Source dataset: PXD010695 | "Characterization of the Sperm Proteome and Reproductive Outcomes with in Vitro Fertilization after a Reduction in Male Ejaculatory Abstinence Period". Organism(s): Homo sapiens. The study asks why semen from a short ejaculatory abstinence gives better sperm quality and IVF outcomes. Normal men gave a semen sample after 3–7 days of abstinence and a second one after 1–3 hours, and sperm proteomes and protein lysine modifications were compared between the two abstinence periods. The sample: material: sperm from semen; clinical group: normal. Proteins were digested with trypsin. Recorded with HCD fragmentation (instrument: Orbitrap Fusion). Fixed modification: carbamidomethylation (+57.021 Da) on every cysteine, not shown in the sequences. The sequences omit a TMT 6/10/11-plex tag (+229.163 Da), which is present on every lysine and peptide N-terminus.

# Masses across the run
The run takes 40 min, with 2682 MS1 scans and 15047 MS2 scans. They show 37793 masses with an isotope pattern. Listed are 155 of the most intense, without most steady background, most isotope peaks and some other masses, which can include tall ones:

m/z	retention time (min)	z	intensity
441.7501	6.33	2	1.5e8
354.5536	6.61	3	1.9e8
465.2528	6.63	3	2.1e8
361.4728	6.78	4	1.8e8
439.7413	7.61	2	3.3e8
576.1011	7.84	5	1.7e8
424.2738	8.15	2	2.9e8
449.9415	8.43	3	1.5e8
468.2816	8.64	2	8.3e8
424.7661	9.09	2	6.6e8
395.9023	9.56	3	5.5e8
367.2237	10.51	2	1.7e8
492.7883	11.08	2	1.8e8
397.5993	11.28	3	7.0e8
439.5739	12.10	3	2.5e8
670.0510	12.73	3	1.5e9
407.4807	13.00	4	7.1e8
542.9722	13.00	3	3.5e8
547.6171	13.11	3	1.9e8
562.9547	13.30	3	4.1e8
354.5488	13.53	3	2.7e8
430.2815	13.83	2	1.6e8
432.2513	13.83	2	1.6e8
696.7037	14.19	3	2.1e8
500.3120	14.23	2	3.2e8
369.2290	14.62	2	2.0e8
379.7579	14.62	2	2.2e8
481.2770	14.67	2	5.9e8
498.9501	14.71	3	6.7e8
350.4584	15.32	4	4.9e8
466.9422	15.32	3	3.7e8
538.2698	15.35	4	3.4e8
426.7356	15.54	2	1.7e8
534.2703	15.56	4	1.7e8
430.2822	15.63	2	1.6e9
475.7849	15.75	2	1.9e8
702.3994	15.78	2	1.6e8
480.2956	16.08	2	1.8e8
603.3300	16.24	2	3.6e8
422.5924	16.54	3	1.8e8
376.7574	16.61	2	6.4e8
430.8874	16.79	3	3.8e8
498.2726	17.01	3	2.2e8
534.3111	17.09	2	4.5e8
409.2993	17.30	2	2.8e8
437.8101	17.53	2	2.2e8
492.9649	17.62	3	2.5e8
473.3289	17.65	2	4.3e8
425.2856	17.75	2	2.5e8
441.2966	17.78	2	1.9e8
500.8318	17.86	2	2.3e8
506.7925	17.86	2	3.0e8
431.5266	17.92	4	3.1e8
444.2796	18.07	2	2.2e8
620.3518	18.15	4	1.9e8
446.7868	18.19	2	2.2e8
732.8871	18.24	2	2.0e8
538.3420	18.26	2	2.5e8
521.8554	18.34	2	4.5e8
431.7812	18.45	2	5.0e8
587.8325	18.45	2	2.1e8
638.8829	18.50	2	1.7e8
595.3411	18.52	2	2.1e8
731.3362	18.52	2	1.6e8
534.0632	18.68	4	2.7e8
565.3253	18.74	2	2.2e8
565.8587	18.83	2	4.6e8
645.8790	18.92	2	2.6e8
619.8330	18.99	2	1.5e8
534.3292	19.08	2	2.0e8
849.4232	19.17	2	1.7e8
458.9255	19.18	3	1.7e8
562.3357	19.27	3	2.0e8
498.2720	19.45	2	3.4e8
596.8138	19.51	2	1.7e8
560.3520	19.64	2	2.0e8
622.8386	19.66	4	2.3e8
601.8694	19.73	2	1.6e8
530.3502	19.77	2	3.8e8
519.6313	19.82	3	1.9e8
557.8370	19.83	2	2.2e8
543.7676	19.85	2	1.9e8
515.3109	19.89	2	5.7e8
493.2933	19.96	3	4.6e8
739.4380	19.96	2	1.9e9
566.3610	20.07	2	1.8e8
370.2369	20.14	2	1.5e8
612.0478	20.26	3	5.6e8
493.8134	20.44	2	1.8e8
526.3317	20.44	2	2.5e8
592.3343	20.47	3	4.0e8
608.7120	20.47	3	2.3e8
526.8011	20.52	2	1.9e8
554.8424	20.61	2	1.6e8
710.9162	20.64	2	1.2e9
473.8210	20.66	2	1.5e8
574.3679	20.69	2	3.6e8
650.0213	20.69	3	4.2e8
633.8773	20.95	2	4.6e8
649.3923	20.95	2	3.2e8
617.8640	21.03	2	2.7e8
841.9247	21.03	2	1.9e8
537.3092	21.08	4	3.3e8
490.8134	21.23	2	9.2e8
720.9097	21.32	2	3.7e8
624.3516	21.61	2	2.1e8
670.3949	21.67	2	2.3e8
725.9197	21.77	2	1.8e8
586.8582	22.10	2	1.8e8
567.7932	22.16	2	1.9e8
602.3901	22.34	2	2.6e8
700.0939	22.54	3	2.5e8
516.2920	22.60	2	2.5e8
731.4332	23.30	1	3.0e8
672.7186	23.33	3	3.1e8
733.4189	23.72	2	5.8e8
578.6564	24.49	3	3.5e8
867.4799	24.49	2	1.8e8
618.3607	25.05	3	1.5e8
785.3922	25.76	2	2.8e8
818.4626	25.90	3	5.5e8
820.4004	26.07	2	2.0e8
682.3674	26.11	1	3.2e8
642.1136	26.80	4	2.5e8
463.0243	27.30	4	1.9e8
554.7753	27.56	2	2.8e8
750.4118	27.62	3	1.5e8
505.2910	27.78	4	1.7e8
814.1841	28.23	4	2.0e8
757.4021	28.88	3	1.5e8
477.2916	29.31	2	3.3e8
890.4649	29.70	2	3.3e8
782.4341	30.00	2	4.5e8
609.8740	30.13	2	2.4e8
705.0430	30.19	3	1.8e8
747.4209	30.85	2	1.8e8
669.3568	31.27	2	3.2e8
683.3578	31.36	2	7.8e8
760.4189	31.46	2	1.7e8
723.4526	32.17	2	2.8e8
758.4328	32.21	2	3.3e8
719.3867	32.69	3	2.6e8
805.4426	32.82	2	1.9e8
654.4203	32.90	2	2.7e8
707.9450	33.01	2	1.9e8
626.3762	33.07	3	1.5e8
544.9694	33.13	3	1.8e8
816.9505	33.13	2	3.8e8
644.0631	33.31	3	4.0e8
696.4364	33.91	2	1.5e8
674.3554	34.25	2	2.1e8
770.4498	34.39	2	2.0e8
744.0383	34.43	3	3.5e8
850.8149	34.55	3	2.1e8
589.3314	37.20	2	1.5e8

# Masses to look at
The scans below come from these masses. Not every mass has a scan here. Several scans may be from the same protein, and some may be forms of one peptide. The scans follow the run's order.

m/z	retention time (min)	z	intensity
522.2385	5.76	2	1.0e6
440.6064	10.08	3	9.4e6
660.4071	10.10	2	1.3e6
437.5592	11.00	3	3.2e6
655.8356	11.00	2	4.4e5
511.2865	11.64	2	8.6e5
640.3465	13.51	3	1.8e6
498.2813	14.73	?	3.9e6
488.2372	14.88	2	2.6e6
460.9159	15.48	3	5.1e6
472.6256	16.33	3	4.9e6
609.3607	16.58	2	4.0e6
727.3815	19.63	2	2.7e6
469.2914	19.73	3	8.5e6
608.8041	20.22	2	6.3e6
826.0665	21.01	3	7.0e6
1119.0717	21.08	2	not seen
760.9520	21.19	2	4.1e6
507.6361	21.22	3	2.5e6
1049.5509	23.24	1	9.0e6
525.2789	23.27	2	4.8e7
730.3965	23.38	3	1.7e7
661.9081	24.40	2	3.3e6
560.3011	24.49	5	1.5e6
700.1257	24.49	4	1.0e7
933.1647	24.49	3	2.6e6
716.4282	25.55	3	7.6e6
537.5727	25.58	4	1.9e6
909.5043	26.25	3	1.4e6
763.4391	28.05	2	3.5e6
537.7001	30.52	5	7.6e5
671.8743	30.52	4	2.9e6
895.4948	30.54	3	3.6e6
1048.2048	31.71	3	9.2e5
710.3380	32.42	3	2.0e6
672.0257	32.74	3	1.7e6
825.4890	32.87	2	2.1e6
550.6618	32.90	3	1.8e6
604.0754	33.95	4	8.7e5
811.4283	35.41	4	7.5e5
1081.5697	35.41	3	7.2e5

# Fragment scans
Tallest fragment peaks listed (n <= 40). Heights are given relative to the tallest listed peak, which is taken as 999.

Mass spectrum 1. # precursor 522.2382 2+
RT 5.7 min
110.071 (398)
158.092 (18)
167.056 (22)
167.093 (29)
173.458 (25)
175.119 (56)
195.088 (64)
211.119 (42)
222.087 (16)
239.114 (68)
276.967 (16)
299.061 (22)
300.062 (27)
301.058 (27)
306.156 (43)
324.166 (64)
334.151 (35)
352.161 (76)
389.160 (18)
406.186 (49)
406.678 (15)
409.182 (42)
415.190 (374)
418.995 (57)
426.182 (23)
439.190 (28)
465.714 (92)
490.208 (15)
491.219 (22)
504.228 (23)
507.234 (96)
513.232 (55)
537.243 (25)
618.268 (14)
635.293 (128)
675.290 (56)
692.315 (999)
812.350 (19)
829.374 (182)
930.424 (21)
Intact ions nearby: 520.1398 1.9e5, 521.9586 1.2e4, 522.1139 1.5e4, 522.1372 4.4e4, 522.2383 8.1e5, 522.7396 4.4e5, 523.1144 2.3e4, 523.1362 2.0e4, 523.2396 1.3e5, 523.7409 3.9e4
Best match: unassigned

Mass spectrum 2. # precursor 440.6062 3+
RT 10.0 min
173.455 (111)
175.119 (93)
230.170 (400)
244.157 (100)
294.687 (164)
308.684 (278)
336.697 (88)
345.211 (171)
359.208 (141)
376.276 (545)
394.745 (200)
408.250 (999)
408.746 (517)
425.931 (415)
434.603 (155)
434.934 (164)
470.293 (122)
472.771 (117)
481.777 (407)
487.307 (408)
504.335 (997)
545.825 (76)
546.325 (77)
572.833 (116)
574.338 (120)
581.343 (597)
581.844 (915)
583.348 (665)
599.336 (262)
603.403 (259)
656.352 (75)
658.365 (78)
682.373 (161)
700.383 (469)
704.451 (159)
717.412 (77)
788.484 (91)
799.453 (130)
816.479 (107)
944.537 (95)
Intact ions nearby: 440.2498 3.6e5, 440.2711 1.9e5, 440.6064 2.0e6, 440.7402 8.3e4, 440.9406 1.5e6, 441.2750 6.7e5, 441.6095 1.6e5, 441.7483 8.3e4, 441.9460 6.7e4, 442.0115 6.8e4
Best match: RTETVQK
Confidence in the match: uncertain, 50%
Competing matches: TRETVQK [uncertain, 45%]
More than one sequence is compatible with the scan.
Peaks accounted for, taking the likeliest candidate: 230.170 tag ion, 244.157 y2-NH3(2+), 308.684 b3(2+), 359.208 b4(2+), 376.276 y1, 408.746 b5(2+), 434.603 p-H2O(3+), 434.934 p-NH3(3+), 470.293 b2-NH3, 472.771 b6(2+), 487.307 y2-NH3, 504.335 y2, 599.336 b3-NH3, 603.403 y3, 700.383 b4-NH3, 704.451 y4, 717.412 b4, 788.484 a5, 799.453 b5-NH3, 816.479 b5, 944.537 b6

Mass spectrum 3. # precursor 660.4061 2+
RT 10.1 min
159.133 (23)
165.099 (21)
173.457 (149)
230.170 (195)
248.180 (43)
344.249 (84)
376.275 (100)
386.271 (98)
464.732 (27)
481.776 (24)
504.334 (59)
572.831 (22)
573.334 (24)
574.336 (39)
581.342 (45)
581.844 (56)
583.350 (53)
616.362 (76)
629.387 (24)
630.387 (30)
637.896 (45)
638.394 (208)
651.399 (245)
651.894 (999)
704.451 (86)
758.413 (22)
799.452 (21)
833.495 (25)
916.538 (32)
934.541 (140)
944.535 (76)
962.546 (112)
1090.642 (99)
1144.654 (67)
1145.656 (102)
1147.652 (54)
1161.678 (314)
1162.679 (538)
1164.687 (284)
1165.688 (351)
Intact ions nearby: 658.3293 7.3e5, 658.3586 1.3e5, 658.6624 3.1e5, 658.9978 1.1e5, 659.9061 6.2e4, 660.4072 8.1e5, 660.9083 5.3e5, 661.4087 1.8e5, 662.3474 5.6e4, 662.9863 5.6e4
Best match: RTETVQK
Confidence in the match: probable, 95%
Peaks accounted for: 230.170 tag ion, 376.275 y1, 386.271 b1, 504.334 y2, 616.362 b3, 651.399 p-H2O(2+), 651.894 p-NH3(2+), 704.451 y4, 799.452 b5-NH3, 833.495 y5, 916.538 y6-H2O, 934.541 y6, 944.535 b6

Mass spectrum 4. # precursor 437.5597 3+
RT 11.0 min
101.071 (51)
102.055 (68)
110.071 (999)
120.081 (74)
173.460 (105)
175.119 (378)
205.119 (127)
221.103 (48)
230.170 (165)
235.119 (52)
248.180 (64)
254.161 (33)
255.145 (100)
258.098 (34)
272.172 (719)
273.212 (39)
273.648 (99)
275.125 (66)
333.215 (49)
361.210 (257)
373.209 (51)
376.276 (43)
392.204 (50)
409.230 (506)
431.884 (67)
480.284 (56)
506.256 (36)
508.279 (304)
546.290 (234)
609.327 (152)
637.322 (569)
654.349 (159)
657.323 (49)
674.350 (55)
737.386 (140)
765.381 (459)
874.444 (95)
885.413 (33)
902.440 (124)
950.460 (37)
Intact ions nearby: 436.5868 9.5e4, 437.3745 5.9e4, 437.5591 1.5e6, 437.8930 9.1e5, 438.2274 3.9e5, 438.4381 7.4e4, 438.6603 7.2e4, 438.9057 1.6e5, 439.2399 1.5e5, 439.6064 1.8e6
Best match: MFEQHHPR
Confidence in the match: secure, 99%
Peaks accounted for: 101.071 imm(Q), 102.055 imm(E), 110.071 imm(H), 120.081 imm(F), 175.119 y1, 205.119 y3(2+), 230.170 tag ion, 235.119 internal HP, 254.161 y2-H2O, 255.145 y2-NH3, 272.172 y2, 273.648 y4(2+), 275.125 internal HH, 333.215 a1, 361.210 b1, 392.204 y3-NH3, 409.230 y3, 431.884 p-NH3(3+), 480.284 a2, 508.279 b2, 546.290 y4, 609.327 a3, 637.322 b3, 657.323 y5-NH3, 674.350 y5, 737.386 a4, 765.381 b4, 874.444 a5, 885.413 b5-NH3, 902.440 b5, 950.460 y7

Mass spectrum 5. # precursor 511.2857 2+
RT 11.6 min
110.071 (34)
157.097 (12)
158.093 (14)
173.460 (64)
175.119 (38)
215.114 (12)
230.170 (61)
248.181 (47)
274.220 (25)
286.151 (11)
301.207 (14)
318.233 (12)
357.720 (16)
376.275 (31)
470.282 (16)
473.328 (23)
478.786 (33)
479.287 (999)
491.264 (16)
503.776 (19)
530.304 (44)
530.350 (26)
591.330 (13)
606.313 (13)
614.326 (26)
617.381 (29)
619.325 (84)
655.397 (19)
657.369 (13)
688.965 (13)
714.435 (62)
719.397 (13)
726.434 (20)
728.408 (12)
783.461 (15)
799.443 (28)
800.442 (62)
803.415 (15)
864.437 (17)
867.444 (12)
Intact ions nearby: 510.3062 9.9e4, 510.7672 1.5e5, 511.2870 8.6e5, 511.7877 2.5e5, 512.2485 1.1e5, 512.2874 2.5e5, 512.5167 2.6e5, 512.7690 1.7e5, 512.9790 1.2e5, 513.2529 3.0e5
Best match: ATM[Oxidation]GLAGR
Confidence in the match: probable, 90%
Peaks accounted for: 158.093 y1-NH3, 175.119 y1, 215.114 y2-NH3, 230.170 tag ion, 286.151 y3-NH3, 301.207 b1, 479.287 p-CH4SO(2+), 606.313 b4, 655.397 b5-CH4SO, 657.369 y7-CH4SO, 719.397 b5, 726.434 b6-CH4SO, 783.461 b7-CH4SO

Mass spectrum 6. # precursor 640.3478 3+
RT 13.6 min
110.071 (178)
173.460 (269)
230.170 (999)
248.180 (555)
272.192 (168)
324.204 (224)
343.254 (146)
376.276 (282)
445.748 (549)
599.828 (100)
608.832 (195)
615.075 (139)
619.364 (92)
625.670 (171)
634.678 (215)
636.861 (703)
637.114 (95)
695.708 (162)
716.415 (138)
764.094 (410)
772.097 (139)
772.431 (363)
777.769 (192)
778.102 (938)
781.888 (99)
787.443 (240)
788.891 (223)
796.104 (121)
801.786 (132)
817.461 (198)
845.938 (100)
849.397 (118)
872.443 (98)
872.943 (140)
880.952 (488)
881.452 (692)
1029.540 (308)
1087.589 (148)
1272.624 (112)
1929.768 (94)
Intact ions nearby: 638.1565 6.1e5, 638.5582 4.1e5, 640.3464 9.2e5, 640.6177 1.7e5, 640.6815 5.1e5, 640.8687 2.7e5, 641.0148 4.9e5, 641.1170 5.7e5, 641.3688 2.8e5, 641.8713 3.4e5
Best match: INSTATPDQDRDK
Confidence in the match: secure, 99%
Peaks accounted for: 230.170 tag ion, 324.204 y3(2+), 343.254 b1, 376.276 y1, 445.748 y5(2+), 716.415 b5, 788.891 y12(2+), 817.461 b6, 1029.540 b8, 1272.624 b10

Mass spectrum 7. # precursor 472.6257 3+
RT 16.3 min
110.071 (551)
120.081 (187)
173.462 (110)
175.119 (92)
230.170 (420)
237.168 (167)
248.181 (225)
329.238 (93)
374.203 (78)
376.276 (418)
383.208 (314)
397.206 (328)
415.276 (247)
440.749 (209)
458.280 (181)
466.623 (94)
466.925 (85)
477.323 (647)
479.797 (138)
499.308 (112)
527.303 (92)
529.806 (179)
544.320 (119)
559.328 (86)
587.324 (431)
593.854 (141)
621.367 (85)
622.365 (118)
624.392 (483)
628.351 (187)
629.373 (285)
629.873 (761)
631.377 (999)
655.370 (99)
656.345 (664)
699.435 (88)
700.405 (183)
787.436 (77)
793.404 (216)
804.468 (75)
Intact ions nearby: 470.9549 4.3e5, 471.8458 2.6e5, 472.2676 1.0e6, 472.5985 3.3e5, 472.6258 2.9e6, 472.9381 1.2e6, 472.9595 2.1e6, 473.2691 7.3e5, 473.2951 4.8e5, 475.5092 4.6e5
Best match: VEELSRPK
Confidence in the match: secure, 99%
Peaks accounted for: 230.170 tag ion, 237.168 y2(2+), 329.238 b1, 376.276 y1, 415.276 y5(2+), 458.280 b2, 466.623 p-H2O(3+), 479.797 y6(2+), 544.320 y7(2+), 559.328 a3, 587.324 b3, 699.435 y4-NH3, 700.405 b4, 787.436 b5

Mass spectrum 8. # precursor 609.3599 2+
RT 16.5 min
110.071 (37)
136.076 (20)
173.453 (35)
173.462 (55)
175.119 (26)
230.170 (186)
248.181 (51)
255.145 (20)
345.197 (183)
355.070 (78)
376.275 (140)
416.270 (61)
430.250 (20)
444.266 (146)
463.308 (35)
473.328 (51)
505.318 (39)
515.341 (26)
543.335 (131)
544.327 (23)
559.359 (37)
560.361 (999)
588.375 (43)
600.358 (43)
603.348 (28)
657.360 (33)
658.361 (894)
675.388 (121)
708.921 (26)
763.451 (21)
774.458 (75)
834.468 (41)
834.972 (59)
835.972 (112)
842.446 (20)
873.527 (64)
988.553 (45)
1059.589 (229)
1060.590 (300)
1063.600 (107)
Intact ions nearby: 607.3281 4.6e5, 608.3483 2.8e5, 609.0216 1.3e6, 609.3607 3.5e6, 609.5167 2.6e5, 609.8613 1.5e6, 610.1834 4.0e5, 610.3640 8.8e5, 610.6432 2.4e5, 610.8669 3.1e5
Best match: DVVDPSK
Confidence in the match: secure, 99%
Peaks accounted for: 230.170 tag ion, 345.197 b1, 376.275 y1, 416.270 a2, 444.266 b2, 463.308 y2, 515.341 a3, 543.335 b3, 560.361 y3, 600.358 p-H2O(2+), 658.361 b4, 675.388 y4, 774.458 y5, 842.446 b6, 873.527 y6

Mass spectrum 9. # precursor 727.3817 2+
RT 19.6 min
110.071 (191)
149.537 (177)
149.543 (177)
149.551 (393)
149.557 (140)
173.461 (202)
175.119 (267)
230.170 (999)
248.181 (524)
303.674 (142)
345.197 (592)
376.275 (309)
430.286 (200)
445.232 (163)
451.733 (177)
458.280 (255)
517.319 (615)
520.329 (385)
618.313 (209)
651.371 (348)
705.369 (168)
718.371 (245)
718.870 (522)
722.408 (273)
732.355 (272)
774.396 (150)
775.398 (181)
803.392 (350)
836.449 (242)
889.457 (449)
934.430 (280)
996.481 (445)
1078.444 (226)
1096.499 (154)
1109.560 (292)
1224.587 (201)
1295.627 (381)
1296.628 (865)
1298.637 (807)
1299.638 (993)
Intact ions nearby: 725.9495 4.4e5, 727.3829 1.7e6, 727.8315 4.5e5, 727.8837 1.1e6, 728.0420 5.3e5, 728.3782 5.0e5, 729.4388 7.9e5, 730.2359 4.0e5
Best match: DICNAMGSK
Confidence in the match: secure, 99%
Peaks accounted for: 230.170 tag ion, 345.197 b1, 376.275 y1, 430.286 a2, 458.280 b2, 520.329 y3, 618.313 b3, 651.371 y4, 718.371 p-H2O(2+), 718.870 p-NH3(2+), 722.408 y5, 732.355 b4, 775.398 a5, 803.392 b5, 836.449 y6, 934.430 b6, 996.481 y7, 1109.560 y8

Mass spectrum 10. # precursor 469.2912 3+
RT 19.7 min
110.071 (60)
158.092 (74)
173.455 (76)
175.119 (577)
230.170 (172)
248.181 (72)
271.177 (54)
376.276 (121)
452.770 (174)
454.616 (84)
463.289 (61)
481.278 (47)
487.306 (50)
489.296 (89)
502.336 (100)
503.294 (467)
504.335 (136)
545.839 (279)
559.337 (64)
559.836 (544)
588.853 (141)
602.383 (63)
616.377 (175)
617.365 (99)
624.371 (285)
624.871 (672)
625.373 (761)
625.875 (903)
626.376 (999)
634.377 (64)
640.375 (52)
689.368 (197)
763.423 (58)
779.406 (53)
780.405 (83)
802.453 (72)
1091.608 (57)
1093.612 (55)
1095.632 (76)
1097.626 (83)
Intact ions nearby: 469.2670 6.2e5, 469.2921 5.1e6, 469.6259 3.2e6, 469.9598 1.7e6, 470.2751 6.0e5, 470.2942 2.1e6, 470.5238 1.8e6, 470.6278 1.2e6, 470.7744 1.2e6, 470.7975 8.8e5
Best match: GKMETLIR
Confidence in the match: secure, 98%
Peaks accounted for: 158.092 y1-NH3, 175.119 y1, 230.170 tag ion, 271.177 y2-NH3, 452.770 b4(2+), 463.289 p-H2O(3+), 502.336 y4, 503.294 b5(2+), 559.836 b6(2+), 616.377 b7(2+)

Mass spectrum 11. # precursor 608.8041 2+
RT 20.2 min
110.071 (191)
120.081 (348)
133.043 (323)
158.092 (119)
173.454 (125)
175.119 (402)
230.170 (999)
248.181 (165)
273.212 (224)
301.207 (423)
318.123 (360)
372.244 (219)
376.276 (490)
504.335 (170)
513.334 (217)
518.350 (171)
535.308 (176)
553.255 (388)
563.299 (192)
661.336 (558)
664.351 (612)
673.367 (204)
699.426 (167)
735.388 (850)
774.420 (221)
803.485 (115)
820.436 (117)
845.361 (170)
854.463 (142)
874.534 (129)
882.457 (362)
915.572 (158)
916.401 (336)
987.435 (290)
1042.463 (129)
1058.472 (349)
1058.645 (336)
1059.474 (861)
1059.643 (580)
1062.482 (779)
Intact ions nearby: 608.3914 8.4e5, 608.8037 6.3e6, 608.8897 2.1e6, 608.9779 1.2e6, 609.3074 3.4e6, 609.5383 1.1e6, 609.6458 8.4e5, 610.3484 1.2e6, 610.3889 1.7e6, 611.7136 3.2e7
Best match: AAYEAFCR
Confidence in the match: secure, 99%
Peaks accounted for: 120.081 imm(F), 133.043 imm(C(cam)), 158.092 y1-NH3, 175.119 y1, 230.170 tag ion, 273.212 a1, 301.207 b1, 318.123 y2-NH3, 372.244 b2, 535.308 b3, 553.255 y4, 664.351 b4, 735.388 b5, 845.361 y6, 854.463 a6, 882.457 b6, 916.401 y7

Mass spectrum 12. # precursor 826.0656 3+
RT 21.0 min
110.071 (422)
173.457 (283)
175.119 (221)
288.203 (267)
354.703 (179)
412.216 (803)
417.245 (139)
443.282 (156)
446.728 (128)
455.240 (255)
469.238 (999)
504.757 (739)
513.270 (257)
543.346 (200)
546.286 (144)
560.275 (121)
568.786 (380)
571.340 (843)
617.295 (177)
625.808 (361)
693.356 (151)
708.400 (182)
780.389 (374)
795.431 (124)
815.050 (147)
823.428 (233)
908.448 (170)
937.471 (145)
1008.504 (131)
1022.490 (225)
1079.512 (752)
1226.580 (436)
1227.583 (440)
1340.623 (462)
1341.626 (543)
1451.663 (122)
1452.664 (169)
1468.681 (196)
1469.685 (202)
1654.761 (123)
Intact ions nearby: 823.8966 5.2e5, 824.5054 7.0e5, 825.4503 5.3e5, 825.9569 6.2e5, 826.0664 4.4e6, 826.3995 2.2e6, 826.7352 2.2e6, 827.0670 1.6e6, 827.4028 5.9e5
Best match: GVGQHDNAQNFGNQSFEELR
Confidence in the match: secure, 99%
Peaks accounted for: 110.071 imm(H), 175.119 y1, 288.203 y2, 354.703 b5(2+), 412.216 b6(2+), 417.245 y3, 443.282 b3, 469.238 b7(2+), 504.757 b8(2+), 543.346 a4, 546.286 y4, 560.275 b9-NH3(2+), 568.786 b9(2+), 571.340 b4, 617.295 b10-NH3(2+), 625.808 b10(2+), 693.356 y5, 708.400 b5, 780.389 y6, 795.431 a6, 823.428 b6, 908.448 y7, 937.471 b7, 1008.504 b8, 1022.490 y8, 1079.512 y9, 1226.580 y10, 1227.583 y10 13C, 1340.623 y11, 1341.626 y11 13C, 1451.663 y12-NH3, 1452.664 y12-NH3 13C, 1468.681 y12, 1469.685 y12 13C

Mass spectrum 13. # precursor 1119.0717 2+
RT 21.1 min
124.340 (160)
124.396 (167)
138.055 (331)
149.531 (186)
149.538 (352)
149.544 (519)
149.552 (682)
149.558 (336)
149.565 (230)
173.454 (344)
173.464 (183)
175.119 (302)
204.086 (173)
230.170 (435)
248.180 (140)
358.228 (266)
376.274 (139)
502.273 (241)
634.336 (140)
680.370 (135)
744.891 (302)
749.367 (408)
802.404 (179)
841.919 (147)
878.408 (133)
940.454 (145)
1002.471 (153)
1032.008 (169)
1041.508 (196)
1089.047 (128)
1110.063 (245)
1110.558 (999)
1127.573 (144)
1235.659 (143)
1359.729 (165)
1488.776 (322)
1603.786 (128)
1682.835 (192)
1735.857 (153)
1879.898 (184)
Best match: QFEDEKANWEAQQR
Confidence in the match: secure, 99%
Peaks accounted for: 175.119 y1, 230.170 tag ion, 358.228 b1, 502.273 y4, 634.336 b3, 680.370 y9(2+), 744.891 y10(2+), 749.367 b4, 802.404 y11(2+), 878.408 b5, 940.454 y13(2+), 1002.471 y8, 1032.008 b13(2+), 1110.063 p-H2O(2+), 1110.558 p-NH3(2+), 1235.659 b6, 1359.729 y9, 1488.776 y10, 1603.786 y11, 1735.857 b10, 1879.898 y13

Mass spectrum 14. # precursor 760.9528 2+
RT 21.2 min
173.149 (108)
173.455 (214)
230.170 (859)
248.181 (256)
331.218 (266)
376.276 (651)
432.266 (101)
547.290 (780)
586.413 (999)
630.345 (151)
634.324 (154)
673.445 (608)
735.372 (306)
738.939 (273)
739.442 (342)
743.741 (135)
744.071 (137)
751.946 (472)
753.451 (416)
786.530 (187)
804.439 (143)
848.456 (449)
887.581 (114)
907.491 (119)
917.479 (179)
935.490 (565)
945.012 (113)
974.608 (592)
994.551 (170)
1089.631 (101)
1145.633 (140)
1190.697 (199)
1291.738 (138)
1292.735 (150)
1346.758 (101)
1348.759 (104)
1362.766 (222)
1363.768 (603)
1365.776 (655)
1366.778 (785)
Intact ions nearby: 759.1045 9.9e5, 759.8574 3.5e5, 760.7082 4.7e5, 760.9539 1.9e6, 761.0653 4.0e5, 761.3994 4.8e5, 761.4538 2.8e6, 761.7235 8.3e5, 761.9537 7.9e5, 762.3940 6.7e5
Best match: TTN[Deamidated]STLSPLK
Confidence in the match: secure, 99%
Peaks accounted for: 230.170 tag ion, 331.218 b1, 376.276 y1, 432.266 b2, 547.290 b3, 586.413 y3, 634.324 b4, 673.445 y4, 735.372 b5, 751.946 p-H2O(2+), 786.530 y5, 848.456 b6, 887.581 y6, 907.491 a7, 917.479 b7-H2O, 935.490 b7, 974.608 y7, 1089.631 y8, 1145.633 b9

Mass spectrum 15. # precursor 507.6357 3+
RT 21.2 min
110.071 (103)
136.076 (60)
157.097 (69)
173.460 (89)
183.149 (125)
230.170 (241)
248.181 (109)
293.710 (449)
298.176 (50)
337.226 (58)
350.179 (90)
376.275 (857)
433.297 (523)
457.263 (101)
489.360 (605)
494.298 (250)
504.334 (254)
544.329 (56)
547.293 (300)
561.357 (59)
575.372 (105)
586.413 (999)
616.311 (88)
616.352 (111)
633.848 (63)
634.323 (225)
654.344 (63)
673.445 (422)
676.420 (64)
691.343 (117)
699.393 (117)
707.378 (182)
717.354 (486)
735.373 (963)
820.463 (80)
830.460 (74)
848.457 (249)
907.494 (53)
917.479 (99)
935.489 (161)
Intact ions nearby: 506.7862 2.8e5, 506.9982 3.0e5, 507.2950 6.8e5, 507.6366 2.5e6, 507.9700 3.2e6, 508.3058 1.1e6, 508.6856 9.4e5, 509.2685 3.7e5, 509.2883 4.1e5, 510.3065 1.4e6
Same neutral mass as scan 14, in a different charge state and at about the same time. The peaks in common include that scan's b3, b4, b5, b6, b7, y1, y3 and y4.
Best match: TTN[Deamidated]STLSPLK
Confidence in the match: probable, 95%
Peaks accounted for: 230.170 tag ion, 293.710 y3(2+), 298.176 internal LSP, 337.226 y4(2+), 376.275 y1, 489.360 y2, 547.293 b3, 586.413 y3, 616.311 b4-H2O, 634.323 b4, 673.445 y4, 707.378 a5, 735.373 b5, 820.463 a6, 848.457 b6, 907.494 a7, 917.479 b7-H2O, 935.489 b7

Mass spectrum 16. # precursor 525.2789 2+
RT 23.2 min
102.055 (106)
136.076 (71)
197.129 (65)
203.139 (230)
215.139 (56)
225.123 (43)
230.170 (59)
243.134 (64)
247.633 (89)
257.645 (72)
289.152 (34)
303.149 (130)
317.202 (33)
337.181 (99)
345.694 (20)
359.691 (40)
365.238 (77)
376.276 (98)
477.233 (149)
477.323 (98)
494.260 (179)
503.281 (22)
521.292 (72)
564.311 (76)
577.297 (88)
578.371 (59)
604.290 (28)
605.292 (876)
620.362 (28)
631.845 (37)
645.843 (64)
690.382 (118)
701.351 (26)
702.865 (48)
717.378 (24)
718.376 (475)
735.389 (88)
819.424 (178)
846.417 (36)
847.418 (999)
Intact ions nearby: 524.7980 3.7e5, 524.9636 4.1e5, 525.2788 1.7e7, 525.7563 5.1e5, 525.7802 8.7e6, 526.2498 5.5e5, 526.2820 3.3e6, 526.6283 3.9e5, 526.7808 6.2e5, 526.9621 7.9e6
Best match: SCQLELA
Confidence in the match: probable, 95%
Peaks accounted for: 102.055 imm(E), 203.139 y2, 215.139 internal LE-CO, 225.123 internal LE-H2O, 230.170 tag ion, 243.134 internal LE, 317.202 b1, 477.233 b2, 577.297 a3, 605.292 b3, 690.382 a4, 701.351 b4-NH3, 718.376 b4, 819.424 a5, 847.418 b5

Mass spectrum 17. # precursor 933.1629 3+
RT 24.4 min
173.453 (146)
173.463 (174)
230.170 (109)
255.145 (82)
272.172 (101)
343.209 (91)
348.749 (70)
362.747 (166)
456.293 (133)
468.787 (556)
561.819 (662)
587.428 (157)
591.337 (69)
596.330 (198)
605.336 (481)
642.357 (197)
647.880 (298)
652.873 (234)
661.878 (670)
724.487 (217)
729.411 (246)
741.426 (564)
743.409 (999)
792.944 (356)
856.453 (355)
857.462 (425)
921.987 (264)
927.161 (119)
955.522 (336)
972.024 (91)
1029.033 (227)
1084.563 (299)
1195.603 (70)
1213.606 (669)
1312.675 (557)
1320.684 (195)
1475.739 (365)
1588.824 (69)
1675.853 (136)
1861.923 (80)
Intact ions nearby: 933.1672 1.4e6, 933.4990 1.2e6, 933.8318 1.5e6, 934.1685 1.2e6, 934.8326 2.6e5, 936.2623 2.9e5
Best match: KHPDADSLYVEEVDVGEIAPR
Confidence in the match: secure, 99%
Peaks accounted for: 230.170 tag ion, 255.145 y2-NH3, 272.172 y2, 343.209 y3, 362.747 b2(2+), 456.293 y4, 468.787 b4(2+), 561.819 b6(2+), 587.428 b1, 596.330 b7-H2O(2+), 605.336 b7(2+), 642.357 y6, 652.873 b8-H2O(2+), 661.878 b8(2+), 724.487 b2, 741.426 y7, 743.409 b9(2+), 792.944 b10(2+), 856.453 y8, 857.462 b11(2+), 921.987 b12(2+), 927.161 p-H2O(3+), 955.522 y9, 1029.033 b14(2+), 1084.563 y10, 1195.603 y11-H2O, 1213.606 y11, 1312.675 y12, 1475.739 y13, 1588.824 y14, 1675.853 y15, 1861.923 y17

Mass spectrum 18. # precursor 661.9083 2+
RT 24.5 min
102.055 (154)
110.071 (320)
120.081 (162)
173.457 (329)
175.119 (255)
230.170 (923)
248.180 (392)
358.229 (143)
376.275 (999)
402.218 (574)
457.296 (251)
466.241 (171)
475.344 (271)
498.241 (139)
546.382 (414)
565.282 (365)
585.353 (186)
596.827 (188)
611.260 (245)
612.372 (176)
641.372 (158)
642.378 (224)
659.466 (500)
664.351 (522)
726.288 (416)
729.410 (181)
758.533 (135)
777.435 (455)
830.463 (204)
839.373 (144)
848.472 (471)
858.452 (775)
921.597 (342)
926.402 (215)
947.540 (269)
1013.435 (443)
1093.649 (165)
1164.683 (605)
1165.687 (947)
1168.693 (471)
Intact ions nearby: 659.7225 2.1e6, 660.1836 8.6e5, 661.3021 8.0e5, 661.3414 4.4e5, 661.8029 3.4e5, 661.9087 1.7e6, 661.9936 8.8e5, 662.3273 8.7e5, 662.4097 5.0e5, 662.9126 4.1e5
Best match: GDYVLAVK
Confidence in the match: secure, 99%
Peaks accounted for: 230.170 tag ion, 376.275 y1, 402.218 b2, 475.344 y2, 546.382 y3, 565.282 b3, 659.466 y4, 664.351 b4, 758.533 y5, 777.435 b5, 830.463 b6-H2O, 848.472 b6, 921.597 y6, 947.540 b7
Probably mixed in: QVQGSEISSIDEFCR/3 at m/z 661.99, with 175.119 y1, 457.296 b2, 585.353 b3, 611.260 y4, 642.378 b4, 726.288 y5, 729.410 b5, 839.373 y6, 858.452 b6, 926.402 y7, 1013.435 y8

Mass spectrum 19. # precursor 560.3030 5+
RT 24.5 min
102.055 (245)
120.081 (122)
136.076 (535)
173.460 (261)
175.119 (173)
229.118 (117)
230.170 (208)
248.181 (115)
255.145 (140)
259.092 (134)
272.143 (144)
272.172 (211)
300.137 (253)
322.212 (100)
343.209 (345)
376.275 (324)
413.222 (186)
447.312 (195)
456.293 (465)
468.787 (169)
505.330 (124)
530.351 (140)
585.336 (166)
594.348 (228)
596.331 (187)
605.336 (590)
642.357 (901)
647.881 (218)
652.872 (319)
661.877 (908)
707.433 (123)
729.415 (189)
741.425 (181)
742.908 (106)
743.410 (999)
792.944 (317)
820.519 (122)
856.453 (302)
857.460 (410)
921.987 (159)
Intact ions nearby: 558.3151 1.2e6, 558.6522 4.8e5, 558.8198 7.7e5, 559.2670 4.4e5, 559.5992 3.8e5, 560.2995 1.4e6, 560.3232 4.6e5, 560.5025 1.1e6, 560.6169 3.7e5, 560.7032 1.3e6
The same neutral mass as scan 17, in a different charge state and at about the same time. The peaks in common include that scan's b11(2+), b12(2+), y2, y3, y4, y6, y7 and y8.
Best match: KHPDADSLYVEEVDVGEIAPR
Confidence in the match: secure, 99%
Peaks accounted for: 102.055 imm(E), 136.076 imm(Y), 175.119 y1, 229.118 internal VE, 230.170 tag ion, 255.145 y2-NH3, 259.092 internal EE, 272.172 y2, 343.209 y3, 456.293 y4, 468.787 b4(2+), 585.336 y5, 596.331 b7-H2O(2+), 605.336 b7(2+), 642.357 y6, 652.872 b8-H2O(2+), 661.877 b8(2+), 741.425 y7, 743.410 b9(2+), 792.944 b10(2+), 856.453 y8, 857.460 b11(2+), 921.987 b12(2+)

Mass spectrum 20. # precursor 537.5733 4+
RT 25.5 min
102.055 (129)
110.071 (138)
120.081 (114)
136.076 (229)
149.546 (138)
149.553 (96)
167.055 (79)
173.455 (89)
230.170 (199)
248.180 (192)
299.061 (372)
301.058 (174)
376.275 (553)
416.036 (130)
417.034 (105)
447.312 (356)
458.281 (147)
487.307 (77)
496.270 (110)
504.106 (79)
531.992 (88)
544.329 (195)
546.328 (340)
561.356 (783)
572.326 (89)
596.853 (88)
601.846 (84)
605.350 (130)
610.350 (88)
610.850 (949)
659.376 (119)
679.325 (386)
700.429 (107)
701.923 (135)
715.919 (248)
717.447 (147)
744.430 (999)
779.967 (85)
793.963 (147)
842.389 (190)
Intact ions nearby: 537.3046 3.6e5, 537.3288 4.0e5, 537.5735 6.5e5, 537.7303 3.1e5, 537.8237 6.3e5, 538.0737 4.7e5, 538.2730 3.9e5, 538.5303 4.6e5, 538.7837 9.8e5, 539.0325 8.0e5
Best match: IDFEKEPLGVNAK
Confidence in the match: secure, 99%
Peaks accounted for: 102.055 imm(E), 120.081 imm(F), 230.170 tag ion, 376.275 y1, 447.312 y2, 458.281 b2, 487.307 internal EK, 544.329 y3-NH3, 546.328 b5(2+), 561.356 y3, 601.846 b6-H2O(2+), 605.350 b3, 610.850 b6(2+), 659.376 b7(2+), 715.919 b8(2+), 717.447 y5, 744.430 b9(2+), 793.963 b10(2+)

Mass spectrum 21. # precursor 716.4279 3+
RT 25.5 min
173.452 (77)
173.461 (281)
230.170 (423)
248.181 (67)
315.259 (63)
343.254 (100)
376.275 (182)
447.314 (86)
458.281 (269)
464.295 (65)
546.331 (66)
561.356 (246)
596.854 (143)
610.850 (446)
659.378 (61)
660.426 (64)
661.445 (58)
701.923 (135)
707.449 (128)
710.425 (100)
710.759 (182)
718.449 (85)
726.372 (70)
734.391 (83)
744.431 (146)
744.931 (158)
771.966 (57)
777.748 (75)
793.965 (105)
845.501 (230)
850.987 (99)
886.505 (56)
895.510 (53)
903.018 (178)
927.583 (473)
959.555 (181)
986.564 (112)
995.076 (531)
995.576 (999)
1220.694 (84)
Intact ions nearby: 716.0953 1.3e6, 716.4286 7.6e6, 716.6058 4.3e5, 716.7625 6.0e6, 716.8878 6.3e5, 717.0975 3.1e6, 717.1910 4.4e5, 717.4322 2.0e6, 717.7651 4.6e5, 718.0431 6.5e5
The same neutral mass as scan 20, at another charge and at about the same time. Recurring here: that scan's b5(2+), b6(2+), b7(2+), b9(2+), b10(2+), y1, y2 and y3.
Best match: IDFEKEPLGVNAK
Confidence in the match: secure, 99%
Peaks accounted for: 230.170 tag ion, 315.259 a1, 343.254 b1, 376.275 y1, 447.314 y2, 458.281 b2, 464.295 y7(2+), 546.331 b5(2+), 561.356 y3, 610.850 b6(2+), 659.378 b7(2+), 660.426 y4, 707.449 y9(2+), 710.425 p-H2O(3+), 710.759 p-NH3(3+), 734.391 b4, 744.431 b9(2+), 744.931 b9(2+) 13C, 771.966 y10(2+), 793.965 b10(2+), 845.501 y11(2+), 850.987 b11(2+), 886.505 b12(2+), 903.018 y12(2+), 927.583 y7, 1220.694 b6

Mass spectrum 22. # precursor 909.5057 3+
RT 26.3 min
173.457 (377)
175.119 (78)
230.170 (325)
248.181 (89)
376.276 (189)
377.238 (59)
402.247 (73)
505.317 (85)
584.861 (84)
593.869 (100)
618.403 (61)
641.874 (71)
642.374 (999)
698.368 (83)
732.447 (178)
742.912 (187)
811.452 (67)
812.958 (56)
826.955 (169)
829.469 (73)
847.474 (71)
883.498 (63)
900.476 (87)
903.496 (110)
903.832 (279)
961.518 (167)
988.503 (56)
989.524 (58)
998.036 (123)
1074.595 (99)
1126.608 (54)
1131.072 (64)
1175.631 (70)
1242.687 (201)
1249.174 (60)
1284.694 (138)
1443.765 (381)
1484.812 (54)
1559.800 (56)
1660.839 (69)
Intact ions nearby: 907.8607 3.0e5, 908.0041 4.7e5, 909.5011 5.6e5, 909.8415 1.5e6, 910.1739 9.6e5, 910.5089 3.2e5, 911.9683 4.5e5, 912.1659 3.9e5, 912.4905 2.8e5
Best match: FSAYIKN[Deamidated]SNPALNDNLEK
Confidence in the match: probable, 85%
Competing matches: FSAYIKNSN[Deamidated]PALNDNLEK [outside chance, 10%]
Same sequence; the site is what is uncertain.
Peaks accounted for, taking the likeliest candidate: 230.170 tag ion, 376.276 y1, 377.238 b1, 505.317 y2, 584.861 b6(2+), 618.403 y3, 642.374 b7(2+), 698.368 b4, 732.447 y4, 742.912 b9(2+), 811.452 b5, 826.955 b11(2+), 829.469 y5-H2O, 847.474 y5, 883.498 b12(2+), 903.496 p-H2O(3+), 903.832 p-NH3(3+), 961.518 y6, 989.524 b14-NH3(2+), 998.036 b14(2+), 1074.595 y7, 1175.631 y17(2+), 1242.687 y9, 1443.765 y11, 1484.812 b9

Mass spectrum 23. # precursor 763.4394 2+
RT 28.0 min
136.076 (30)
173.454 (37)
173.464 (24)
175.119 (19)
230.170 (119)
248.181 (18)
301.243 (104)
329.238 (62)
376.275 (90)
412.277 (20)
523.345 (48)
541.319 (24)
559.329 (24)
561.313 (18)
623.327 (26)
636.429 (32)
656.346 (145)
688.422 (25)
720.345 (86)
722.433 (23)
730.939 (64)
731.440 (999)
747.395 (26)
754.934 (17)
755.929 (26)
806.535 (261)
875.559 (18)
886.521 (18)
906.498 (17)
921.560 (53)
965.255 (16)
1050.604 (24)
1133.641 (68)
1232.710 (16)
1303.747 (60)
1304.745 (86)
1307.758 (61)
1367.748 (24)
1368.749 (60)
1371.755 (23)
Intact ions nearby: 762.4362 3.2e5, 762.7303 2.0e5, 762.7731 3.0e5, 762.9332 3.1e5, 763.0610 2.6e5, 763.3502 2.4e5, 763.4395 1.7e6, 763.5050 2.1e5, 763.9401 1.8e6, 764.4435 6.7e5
Best match: VRNCMLFK
Confidence in the match: favoured, 65%
Peaks accounted for: 230.170 tag ion, 301.243 a1, 329.238 b1, 376.275 y1, 523.345 y2, 636.429 y3, 754.934 p-NH3(2+)

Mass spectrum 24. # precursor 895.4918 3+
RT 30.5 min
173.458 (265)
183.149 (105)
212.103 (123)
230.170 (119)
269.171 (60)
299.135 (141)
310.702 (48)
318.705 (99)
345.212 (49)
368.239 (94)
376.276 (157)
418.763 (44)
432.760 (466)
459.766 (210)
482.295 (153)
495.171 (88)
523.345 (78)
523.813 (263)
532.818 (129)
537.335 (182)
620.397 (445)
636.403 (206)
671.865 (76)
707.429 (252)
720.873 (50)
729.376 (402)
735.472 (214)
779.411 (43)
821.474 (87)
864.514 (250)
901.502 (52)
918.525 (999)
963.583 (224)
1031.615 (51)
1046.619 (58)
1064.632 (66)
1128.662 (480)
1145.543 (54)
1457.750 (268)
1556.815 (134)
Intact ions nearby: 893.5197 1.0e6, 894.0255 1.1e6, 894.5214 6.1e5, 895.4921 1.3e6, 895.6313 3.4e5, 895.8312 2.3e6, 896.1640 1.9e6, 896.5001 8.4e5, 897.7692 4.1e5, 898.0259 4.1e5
Best match: GLHVVEVTYDDVPIPNSPFK
Confidence in the match: secure, 99%
Peaks accounted for: 212.103 internal PN, 230.170 tag ion, 269.171 b3(2+), 299.135 internal PNS, 310.702 y3(2+), 318.705 b4(2+), 345.212 y4-H2O(2+), 368.239 b5(2+), 376.276 y1, 432.760 b6(2+), 459.766 y6(2+), 482.295 b7(2+), 495.171 internal TYDD, 523.345 y2, 523.813 b8-H2O(2+), 532.818 b8(2+), 537.335 b3, 620.397 y3, 636.403 b4, 671.865 b10(2+), 707.429 y4, 729.376 b11(2+), 735.472 b5, 821.474 y5, 864.514 b6, 901.502 y6-NH3, 918.525 y6, 963.583 b7, 1031.615 y7, 1046.619 b8-H2O, 1064.632 b8, 1128.662 y8, 1457.750 b11, 1556.815 b12

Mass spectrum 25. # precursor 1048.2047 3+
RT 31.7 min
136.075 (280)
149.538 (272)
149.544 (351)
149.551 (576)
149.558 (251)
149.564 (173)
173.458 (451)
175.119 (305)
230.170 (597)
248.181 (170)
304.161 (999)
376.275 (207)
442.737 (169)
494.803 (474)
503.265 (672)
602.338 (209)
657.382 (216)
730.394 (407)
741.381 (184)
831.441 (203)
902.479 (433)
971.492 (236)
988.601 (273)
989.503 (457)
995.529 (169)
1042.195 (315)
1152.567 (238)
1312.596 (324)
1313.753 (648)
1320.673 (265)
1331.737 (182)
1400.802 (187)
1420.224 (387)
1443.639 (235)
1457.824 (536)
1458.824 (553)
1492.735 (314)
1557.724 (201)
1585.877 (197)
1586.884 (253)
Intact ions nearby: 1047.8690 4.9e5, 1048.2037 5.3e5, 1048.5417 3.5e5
Best match: TGDVQTASYCMLQGSPLDVLKDER isolated at M+1
Confidence in the match: probable, 90%
Peaks accounted for: 136.075 imm(Y), 175.119 y1, 230.170 tag ion, 304.161 y2, 494.803 y6(2+), 503.265 b3, 602.338 b4, 657.382 y9(2+), 730.394 b5, 831.441 b6, 902.479 b7, 971.492 b8-H2O, 988.601 y6, 989.503 b8, 995.529 y15(2+), 1042.195 p-NH3(3+), 1152.567 b9, 1312.596 b10, 1313.753 y9, 1400.802 y10, 1443.639 b11, 1457.824 y11, 1458.824 y11 13C, 1585.877 y12, 1586.884 y12 13C

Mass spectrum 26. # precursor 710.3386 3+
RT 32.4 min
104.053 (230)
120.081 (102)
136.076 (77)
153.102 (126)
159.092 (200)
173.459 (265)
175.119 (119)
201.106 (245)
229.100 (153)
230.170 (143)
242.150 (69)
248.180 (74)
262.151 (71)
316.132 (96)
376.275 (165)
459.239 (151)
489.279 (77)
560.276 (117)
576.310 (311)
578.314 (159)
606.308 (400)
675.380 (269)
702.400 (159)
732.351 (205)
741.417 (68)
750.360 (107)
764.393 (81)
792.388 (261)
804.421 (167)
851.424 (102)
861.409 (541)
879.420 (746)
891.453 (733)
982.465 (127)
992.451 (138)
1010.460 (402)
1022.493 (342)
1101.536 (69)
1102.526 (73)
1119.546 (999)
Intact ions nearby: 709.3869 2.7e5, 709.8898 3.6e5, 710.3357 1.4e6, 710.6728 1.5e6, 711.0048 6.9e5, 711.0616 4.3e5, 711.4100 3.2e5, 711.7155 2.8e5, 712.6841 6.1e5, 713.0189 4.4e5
Best match: DNFWSMPMSEVSQVSR
Confidence in the match: secure, 99%
Peaks accounted for: 104.053 imm(M), 120.081 imm(F), 159.092 imm(W), 175.119 y1, 201.106 internal MP-CO, 229.100 internal MP, 230.170 tag ion, 262.151 y2, 316.132 internal SMP, 459.239 b2, 489.279 y4, 560.276 y10(2+), 576.310 y5, 578.314 a3, 606.308 b3, 675.380 y6, 764.393 a4, 792.388 b4, 804.421 y7, 851.424 a5, 861.409 b5-H2O, 879.420 b5, 891.453 y8, 982.465 a6, 992.451 b6-H2O, 1010.460 b6, 1022.493 y9, 1101.536 y10-H2O, 1102.526 y10-NH3, 1119.546 y10

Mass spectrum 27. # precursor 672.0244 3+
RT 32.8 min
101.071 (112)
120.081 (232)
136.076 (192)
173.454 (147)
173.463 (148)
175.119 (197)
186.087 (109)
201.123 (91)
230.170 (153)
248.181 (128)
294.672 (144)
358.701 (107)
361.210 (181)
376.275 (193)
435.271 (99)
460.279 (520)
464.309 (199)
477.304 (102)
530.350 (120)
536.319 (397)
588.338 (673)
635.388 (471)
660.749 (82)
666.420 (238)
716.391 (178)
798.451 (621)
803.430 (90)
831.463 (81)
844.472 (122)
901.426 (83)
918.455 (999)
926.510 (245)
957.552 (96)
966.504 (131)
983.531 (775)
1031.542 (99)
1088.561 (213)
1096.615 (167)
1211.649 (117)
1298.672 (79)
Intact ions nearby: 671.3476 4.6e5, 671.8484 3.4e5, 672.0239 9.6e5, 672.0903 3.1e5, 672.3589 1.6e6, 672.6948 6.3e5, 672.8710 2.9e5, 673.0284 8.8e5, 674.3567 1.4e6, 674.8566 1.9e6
Best match: MVQQSDLGQYVTFLR
Confidence in the match: secure, 99%
Peaks accounted for: 101.071 imm(Q), 120.081 imm(F), 136.076 imm(Y), 175.119 y1, 186.087 internal GQ, 201.123 internal VT, 230.170 tag ion, 361.210 b1, 435.271 y3, 460.279 b2, 536.319 y4, 588.338 b3, 635.388 y5, 716.391 b4, 798.451 y6, 803.430 b5, 901.426 b6-NH3, 918.455 b6, 926.510 y7, 966.504 y8-NH3, 983.531 y8, 1031.542 b7, 1088.561 b8, 1096.615 y9, 1211.649 y10, 1298.672 y11

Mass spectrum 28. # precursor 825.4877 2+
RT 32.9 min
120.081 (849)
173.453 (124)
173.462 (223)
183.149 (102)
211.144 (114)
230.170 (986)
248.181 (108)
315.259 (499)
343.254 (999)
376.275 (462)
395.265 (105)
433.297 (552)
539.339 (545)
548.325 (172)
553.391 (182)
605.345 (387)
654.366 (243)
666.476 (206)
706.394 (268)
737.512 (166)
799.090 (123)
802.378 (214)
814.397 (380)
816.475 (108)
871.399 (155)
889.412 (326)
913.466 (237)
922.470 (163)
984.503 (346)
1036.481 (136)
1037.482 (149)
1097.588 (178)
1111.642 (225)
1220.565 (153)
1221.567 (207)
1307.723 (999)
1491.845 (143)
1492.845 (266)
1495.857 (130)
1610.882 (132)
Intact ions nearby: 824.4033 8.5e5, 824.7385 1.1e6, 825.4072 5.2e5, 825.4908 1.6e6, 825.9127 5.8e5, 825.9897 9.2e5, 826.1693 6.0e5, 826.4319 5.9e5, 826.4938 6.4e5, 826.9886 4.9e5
Best match: LPLLAVCDYK
Confidence in the match: secure, 99%
Peaks accounted for: 183.149 internal PL-CO, 211.144 internal PL, 230.170 tag ion, 315.259 a1, 343.254 b1, 376.275 y1, 395.265 internal PLLA, 539.339 y2, 553.391 b3, 654.366 y3, 666.476 b4, 737.512 b5, 814.397 y4, 913.466 y5, 984.503 y6, 1097.588 y7, 1111.642 b8, 1307.723 y9

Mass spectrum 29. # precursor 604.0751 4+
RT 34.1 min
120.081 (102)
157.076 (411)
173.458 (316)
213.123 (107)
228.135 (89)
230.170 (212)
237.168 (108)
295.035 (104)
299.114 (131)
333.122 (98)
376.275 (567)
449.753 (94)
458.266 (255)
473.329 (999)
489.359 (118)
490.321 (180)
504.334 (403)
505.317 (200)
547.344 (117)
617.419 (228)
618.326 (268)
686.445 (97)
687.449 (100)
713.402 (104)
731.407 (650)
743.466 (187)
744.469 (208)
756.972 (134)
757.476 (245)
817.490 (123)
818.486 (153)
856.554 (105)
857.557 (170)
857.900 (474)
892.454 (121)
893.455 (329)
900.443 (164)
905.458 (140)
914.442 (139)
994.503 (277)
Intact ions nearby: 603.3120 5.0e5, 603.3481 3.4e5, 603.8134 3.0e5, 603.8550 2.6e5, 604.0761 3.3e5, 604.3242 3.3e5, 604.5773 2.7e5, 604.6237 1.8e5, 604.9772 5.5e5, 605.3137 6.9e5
Best match: FLDGNELTLADCNLLPK + a sodium ion in place of a proton (+21.982 Da) (site open)
Confidence in the match: uncertain, 40%
Peaks accounted for: 120.081 imm(F), 230.170 tag ion, 237.168 y2(2+), 376.275 y1, 473.329 y2, 490.321 b2, 905.458 b6

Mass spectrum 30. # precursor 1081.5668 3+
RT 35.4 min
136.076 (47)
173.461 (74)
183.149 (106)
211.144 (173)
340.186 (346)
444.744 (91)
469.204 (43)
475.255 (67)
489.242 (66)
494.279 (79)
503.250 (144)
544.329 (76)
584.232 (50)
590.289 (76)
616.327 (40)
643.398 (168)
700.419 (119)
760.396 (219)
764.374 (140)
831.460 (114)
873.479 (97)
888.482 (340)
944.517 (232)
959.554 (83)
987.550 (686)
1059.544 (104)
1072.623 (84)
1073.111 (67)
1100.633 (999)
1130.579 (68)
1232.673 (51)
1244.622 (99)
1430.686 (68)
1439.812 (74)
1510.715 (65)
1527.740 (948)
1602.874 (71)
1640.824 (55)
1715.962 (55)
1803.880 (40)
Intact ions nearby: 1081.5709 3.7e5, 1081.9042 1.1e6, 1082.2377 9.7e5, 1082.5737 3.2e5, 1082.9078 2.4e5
Best match: SNLVGMGVIPLEYLPGENADALGLTGQER
Confidence in the match: secure, 99%
Peaks accounted for: 136.076 imm(Y), 183.149 internal IP-CO, 211.144 internal IP, 340.186 internal PLE, 469.204 internal PGENA, 489.242 y4, 503.250 internal PLEY, 544.329 b3, 584.232 internal PGENAD, 590.289 y5, 643.398 b4, 700.419 b5, 760.396 y7, 764.374 y15(2+), 831.460 b6, 873.479 y8, 888.482 b7, 944.517 y9, 959.554 a8, 987.550 b8, 1059.544 y10, 1100.633 b9, 1130.579 y11, 1244.622 y12, 1430.686 y14, 1439.812 b12, 1510.715 y15-NH3, 1527.740 y15, 1602.874 b13, 1640.824 y16, 1715.962 b14, 1803.880 y17

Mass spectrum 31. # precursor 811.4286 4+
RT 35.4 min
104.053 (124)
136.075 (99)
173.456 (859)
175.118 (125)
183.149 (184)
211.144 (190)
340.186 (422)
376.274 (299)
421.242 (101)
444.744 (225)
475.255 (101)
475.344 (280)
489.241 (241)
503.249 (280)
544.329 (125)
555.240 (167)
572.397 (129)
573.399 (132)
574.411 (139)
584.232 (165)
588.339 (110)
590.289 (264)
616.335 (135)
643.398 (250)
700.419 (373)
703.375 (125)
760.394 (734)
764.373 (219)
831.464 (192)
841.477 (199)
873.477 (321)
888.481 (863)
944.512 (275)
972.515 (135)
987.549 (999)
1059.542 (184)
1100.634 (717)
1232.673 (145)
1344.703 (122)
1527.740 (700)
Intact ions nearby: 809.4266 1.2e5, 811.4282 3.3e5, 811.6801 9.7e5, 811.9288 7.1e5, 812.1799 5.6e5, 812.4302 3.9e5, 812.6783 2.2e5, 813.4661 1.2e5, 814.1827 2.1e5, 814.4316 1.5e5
Same neutral mass as scan 30, at another charge and at about the same time. Recurring here: scan 30's y4, y5, y7, y8, y9, y10, y15 and y15(2+).
Best match: SNLVGMGVIPLEYLPGENADALGLTGQER
Confidence in the match: secure, 99%
Peaks accounted for: 104.053 imm(M), 136.075 imm(Y), 175.118 y1, 183.149 internal IP-CO, 211.144 internal IP, 340.186 internal PLE, 489.241 y4, 503.249 internal PLEY, 544.329 b3, 584.232 internal PGENAD, 590.289 y5, 616.335 internal PLEYL, 643.398 b4, 700.419 b5, 703.375 y6, 760.394 y7, 764.373 y15(2+), 831.464 b6, 873.477 y8, 888.481 b7, 944.512 y9, 987.549 b8, 1059.542 y10, 1100.634 b9, 1527.740 y15

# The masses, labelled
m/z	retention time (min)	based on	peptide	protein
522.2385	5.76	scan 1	unknown	-
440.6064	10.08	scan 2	RTETVQK (uncertain)	CLIC1, if the peptide is right
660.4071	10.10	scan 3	RTETVQK	CLIC1
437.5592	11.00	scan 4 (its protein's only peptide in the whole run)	MFEQHHPR	TEX53 (rests on one peptide)
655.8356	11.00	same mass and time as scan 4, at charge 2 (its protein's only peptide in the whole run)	MFEQHHPR	TEX53 (rests on one peptide)
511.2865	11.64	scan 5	ATM[Oxidation]GLAGR	ALG2
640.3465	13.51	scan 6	INSTATPDQDRDK	SLK
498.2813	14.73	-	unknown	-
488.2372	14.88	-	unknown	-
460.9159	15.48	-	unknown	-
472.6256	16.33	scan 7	VEELSRPK	SPMAP2
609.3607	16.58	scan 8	DVVDPSK	FLNB
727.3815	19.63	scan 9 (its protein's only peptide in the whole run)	DICNAMGSK	CFAP43 (rests on one peptide)
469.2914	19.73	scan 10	GKMETLIR	CAPN11
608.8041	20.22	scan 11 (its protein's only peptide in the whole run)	AAYEAFCR	ALDH5A1 (rests on one peptide)
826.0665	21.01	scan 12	GVGQHDNAQNFGNQSFEELR	CAPN11
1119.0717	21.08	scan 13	QFEDEKANWEAQQR	SEPTIN7
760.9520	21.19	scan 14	TTN[Deamidated]STLSPLK	TEKT2
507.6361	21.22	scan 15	TTN[Deamidated]STLSPLK	TEKT2
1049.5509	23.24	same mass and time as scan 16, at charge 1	SCQLELA	TEKT2
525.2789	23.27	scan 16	SCQLELA	TEKT2
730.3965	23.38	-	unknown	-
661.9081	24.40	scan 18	GDYVLAVK	FLNB
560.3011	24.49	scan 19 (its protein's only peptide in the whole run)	KHPDADSLYVEEVDVGEIAPR	AIMP1 (rests on one peptide)
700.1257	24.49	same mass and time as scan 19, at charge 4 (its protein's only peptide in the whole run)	KHPDADSLYVEEVDVGEIAPR	AIMP1 (rests on one peptide)
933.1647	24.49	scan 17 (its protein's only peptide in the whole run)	KHPDADSLYVEEVDVGEIAPR	AIMP1 (rests on one peptide)
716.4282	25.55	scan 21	IDFEKEPLGVNAK	ACO1
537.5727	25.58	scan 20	IDFEKEPLGVNAK	ACO1
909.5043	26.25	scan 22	FSAYIKN[Deamidated]SNPALNDNLEK (site uncertain)	CLIC1
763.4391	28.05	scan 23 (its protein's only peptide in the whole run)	VRNCMLFK (uncertain)	AKAP11, if the peptide is right (rests on one peptide)
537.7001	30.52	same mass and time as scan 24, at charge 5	GLHVVEVTYDDVPIPNSPFK	FLNB
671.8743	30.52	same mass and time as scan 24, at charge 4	GLHVVEVTYDDVPIPNSPFK	FLNB
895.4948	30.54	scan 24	GLHVVEVTYDDVPIPNSPFK	FLNB
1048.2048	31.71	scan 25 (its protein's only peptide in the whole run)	TGDVQTASYCMLQGSPLDVLKDER isolated at M+1	MIOS (rests on one peptide)
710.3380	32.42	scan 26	DNFWSMPMSEVSQVSR	SPMAP2
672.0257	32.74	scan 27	MVQQSDLGQYVTFLR	ALG2
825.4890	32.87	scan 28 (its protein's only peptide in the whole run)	LPLLAVCDYK	PLEC (rests on one peptide)
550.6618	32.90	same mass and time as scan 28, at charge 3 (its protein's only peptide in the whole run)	LPLLAVCDYK	PLEC (rests on one peptide)
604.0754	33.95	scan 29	FLDGNELTLADCNLLPK with a sodium ion in place of a proton (+21.982 Da); the site is not settled (only a guess)	CLIC1, if the peptide is right
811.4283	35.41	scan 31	SNLVGMGVIPLEYLPGENADALGLTGQER	ACO1
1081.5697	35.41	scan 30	SNLVGMGVIPLEYLPGENADALGLTGQER	ACO1

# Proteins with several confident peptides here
- Scans 3 and 22: 2 peptides of Chloride intracellular channel protein 1 (CLIC1, O00299). These scans cover residues 51-57 and 114-131 of its 241 residues. Scans 2 and 29 may belong here too.
- Scans 5 and 27: 2 peptides of Alpha-1,3/1,6-mannosyltransferase ALG2 (ALG2, Q9H553). These scans cover residues 287-301 and 384-391 of its 416 residues.
- Scans 7 and 26: 2 peptides of Sperm microtubule associated protein 2 (SPMAP2, Q9P2T0). These scans cover residues 194-201 and 242-257 of its 379 residues.
- Scans 8, 18 and 24: 3 peptides of Filamin-B (FLNB, O75369). These scans cover residues 1300-1319, 1417-1423 and 2579-2586 of its 2602 residues.
- Scans 10 and 12: 2 peptides of Calpain-11 (CAPN11, Q9UMQ6). These scans cover residues 51-70 and 310-317 of its 739 residues.
- Scans 14, 15 and 16: 2 peptides of Tektin-2 (TEKT2, Q9UIF3). These scans cover residues 414-430 of its 430 residues.
- Scans 20, 21, 30 and 31: 2 peptides of Cytoplasmic aconitate hydratase (ACO1, P21399). These scans cover residues 568-580 and 806-834 of its 889 residues.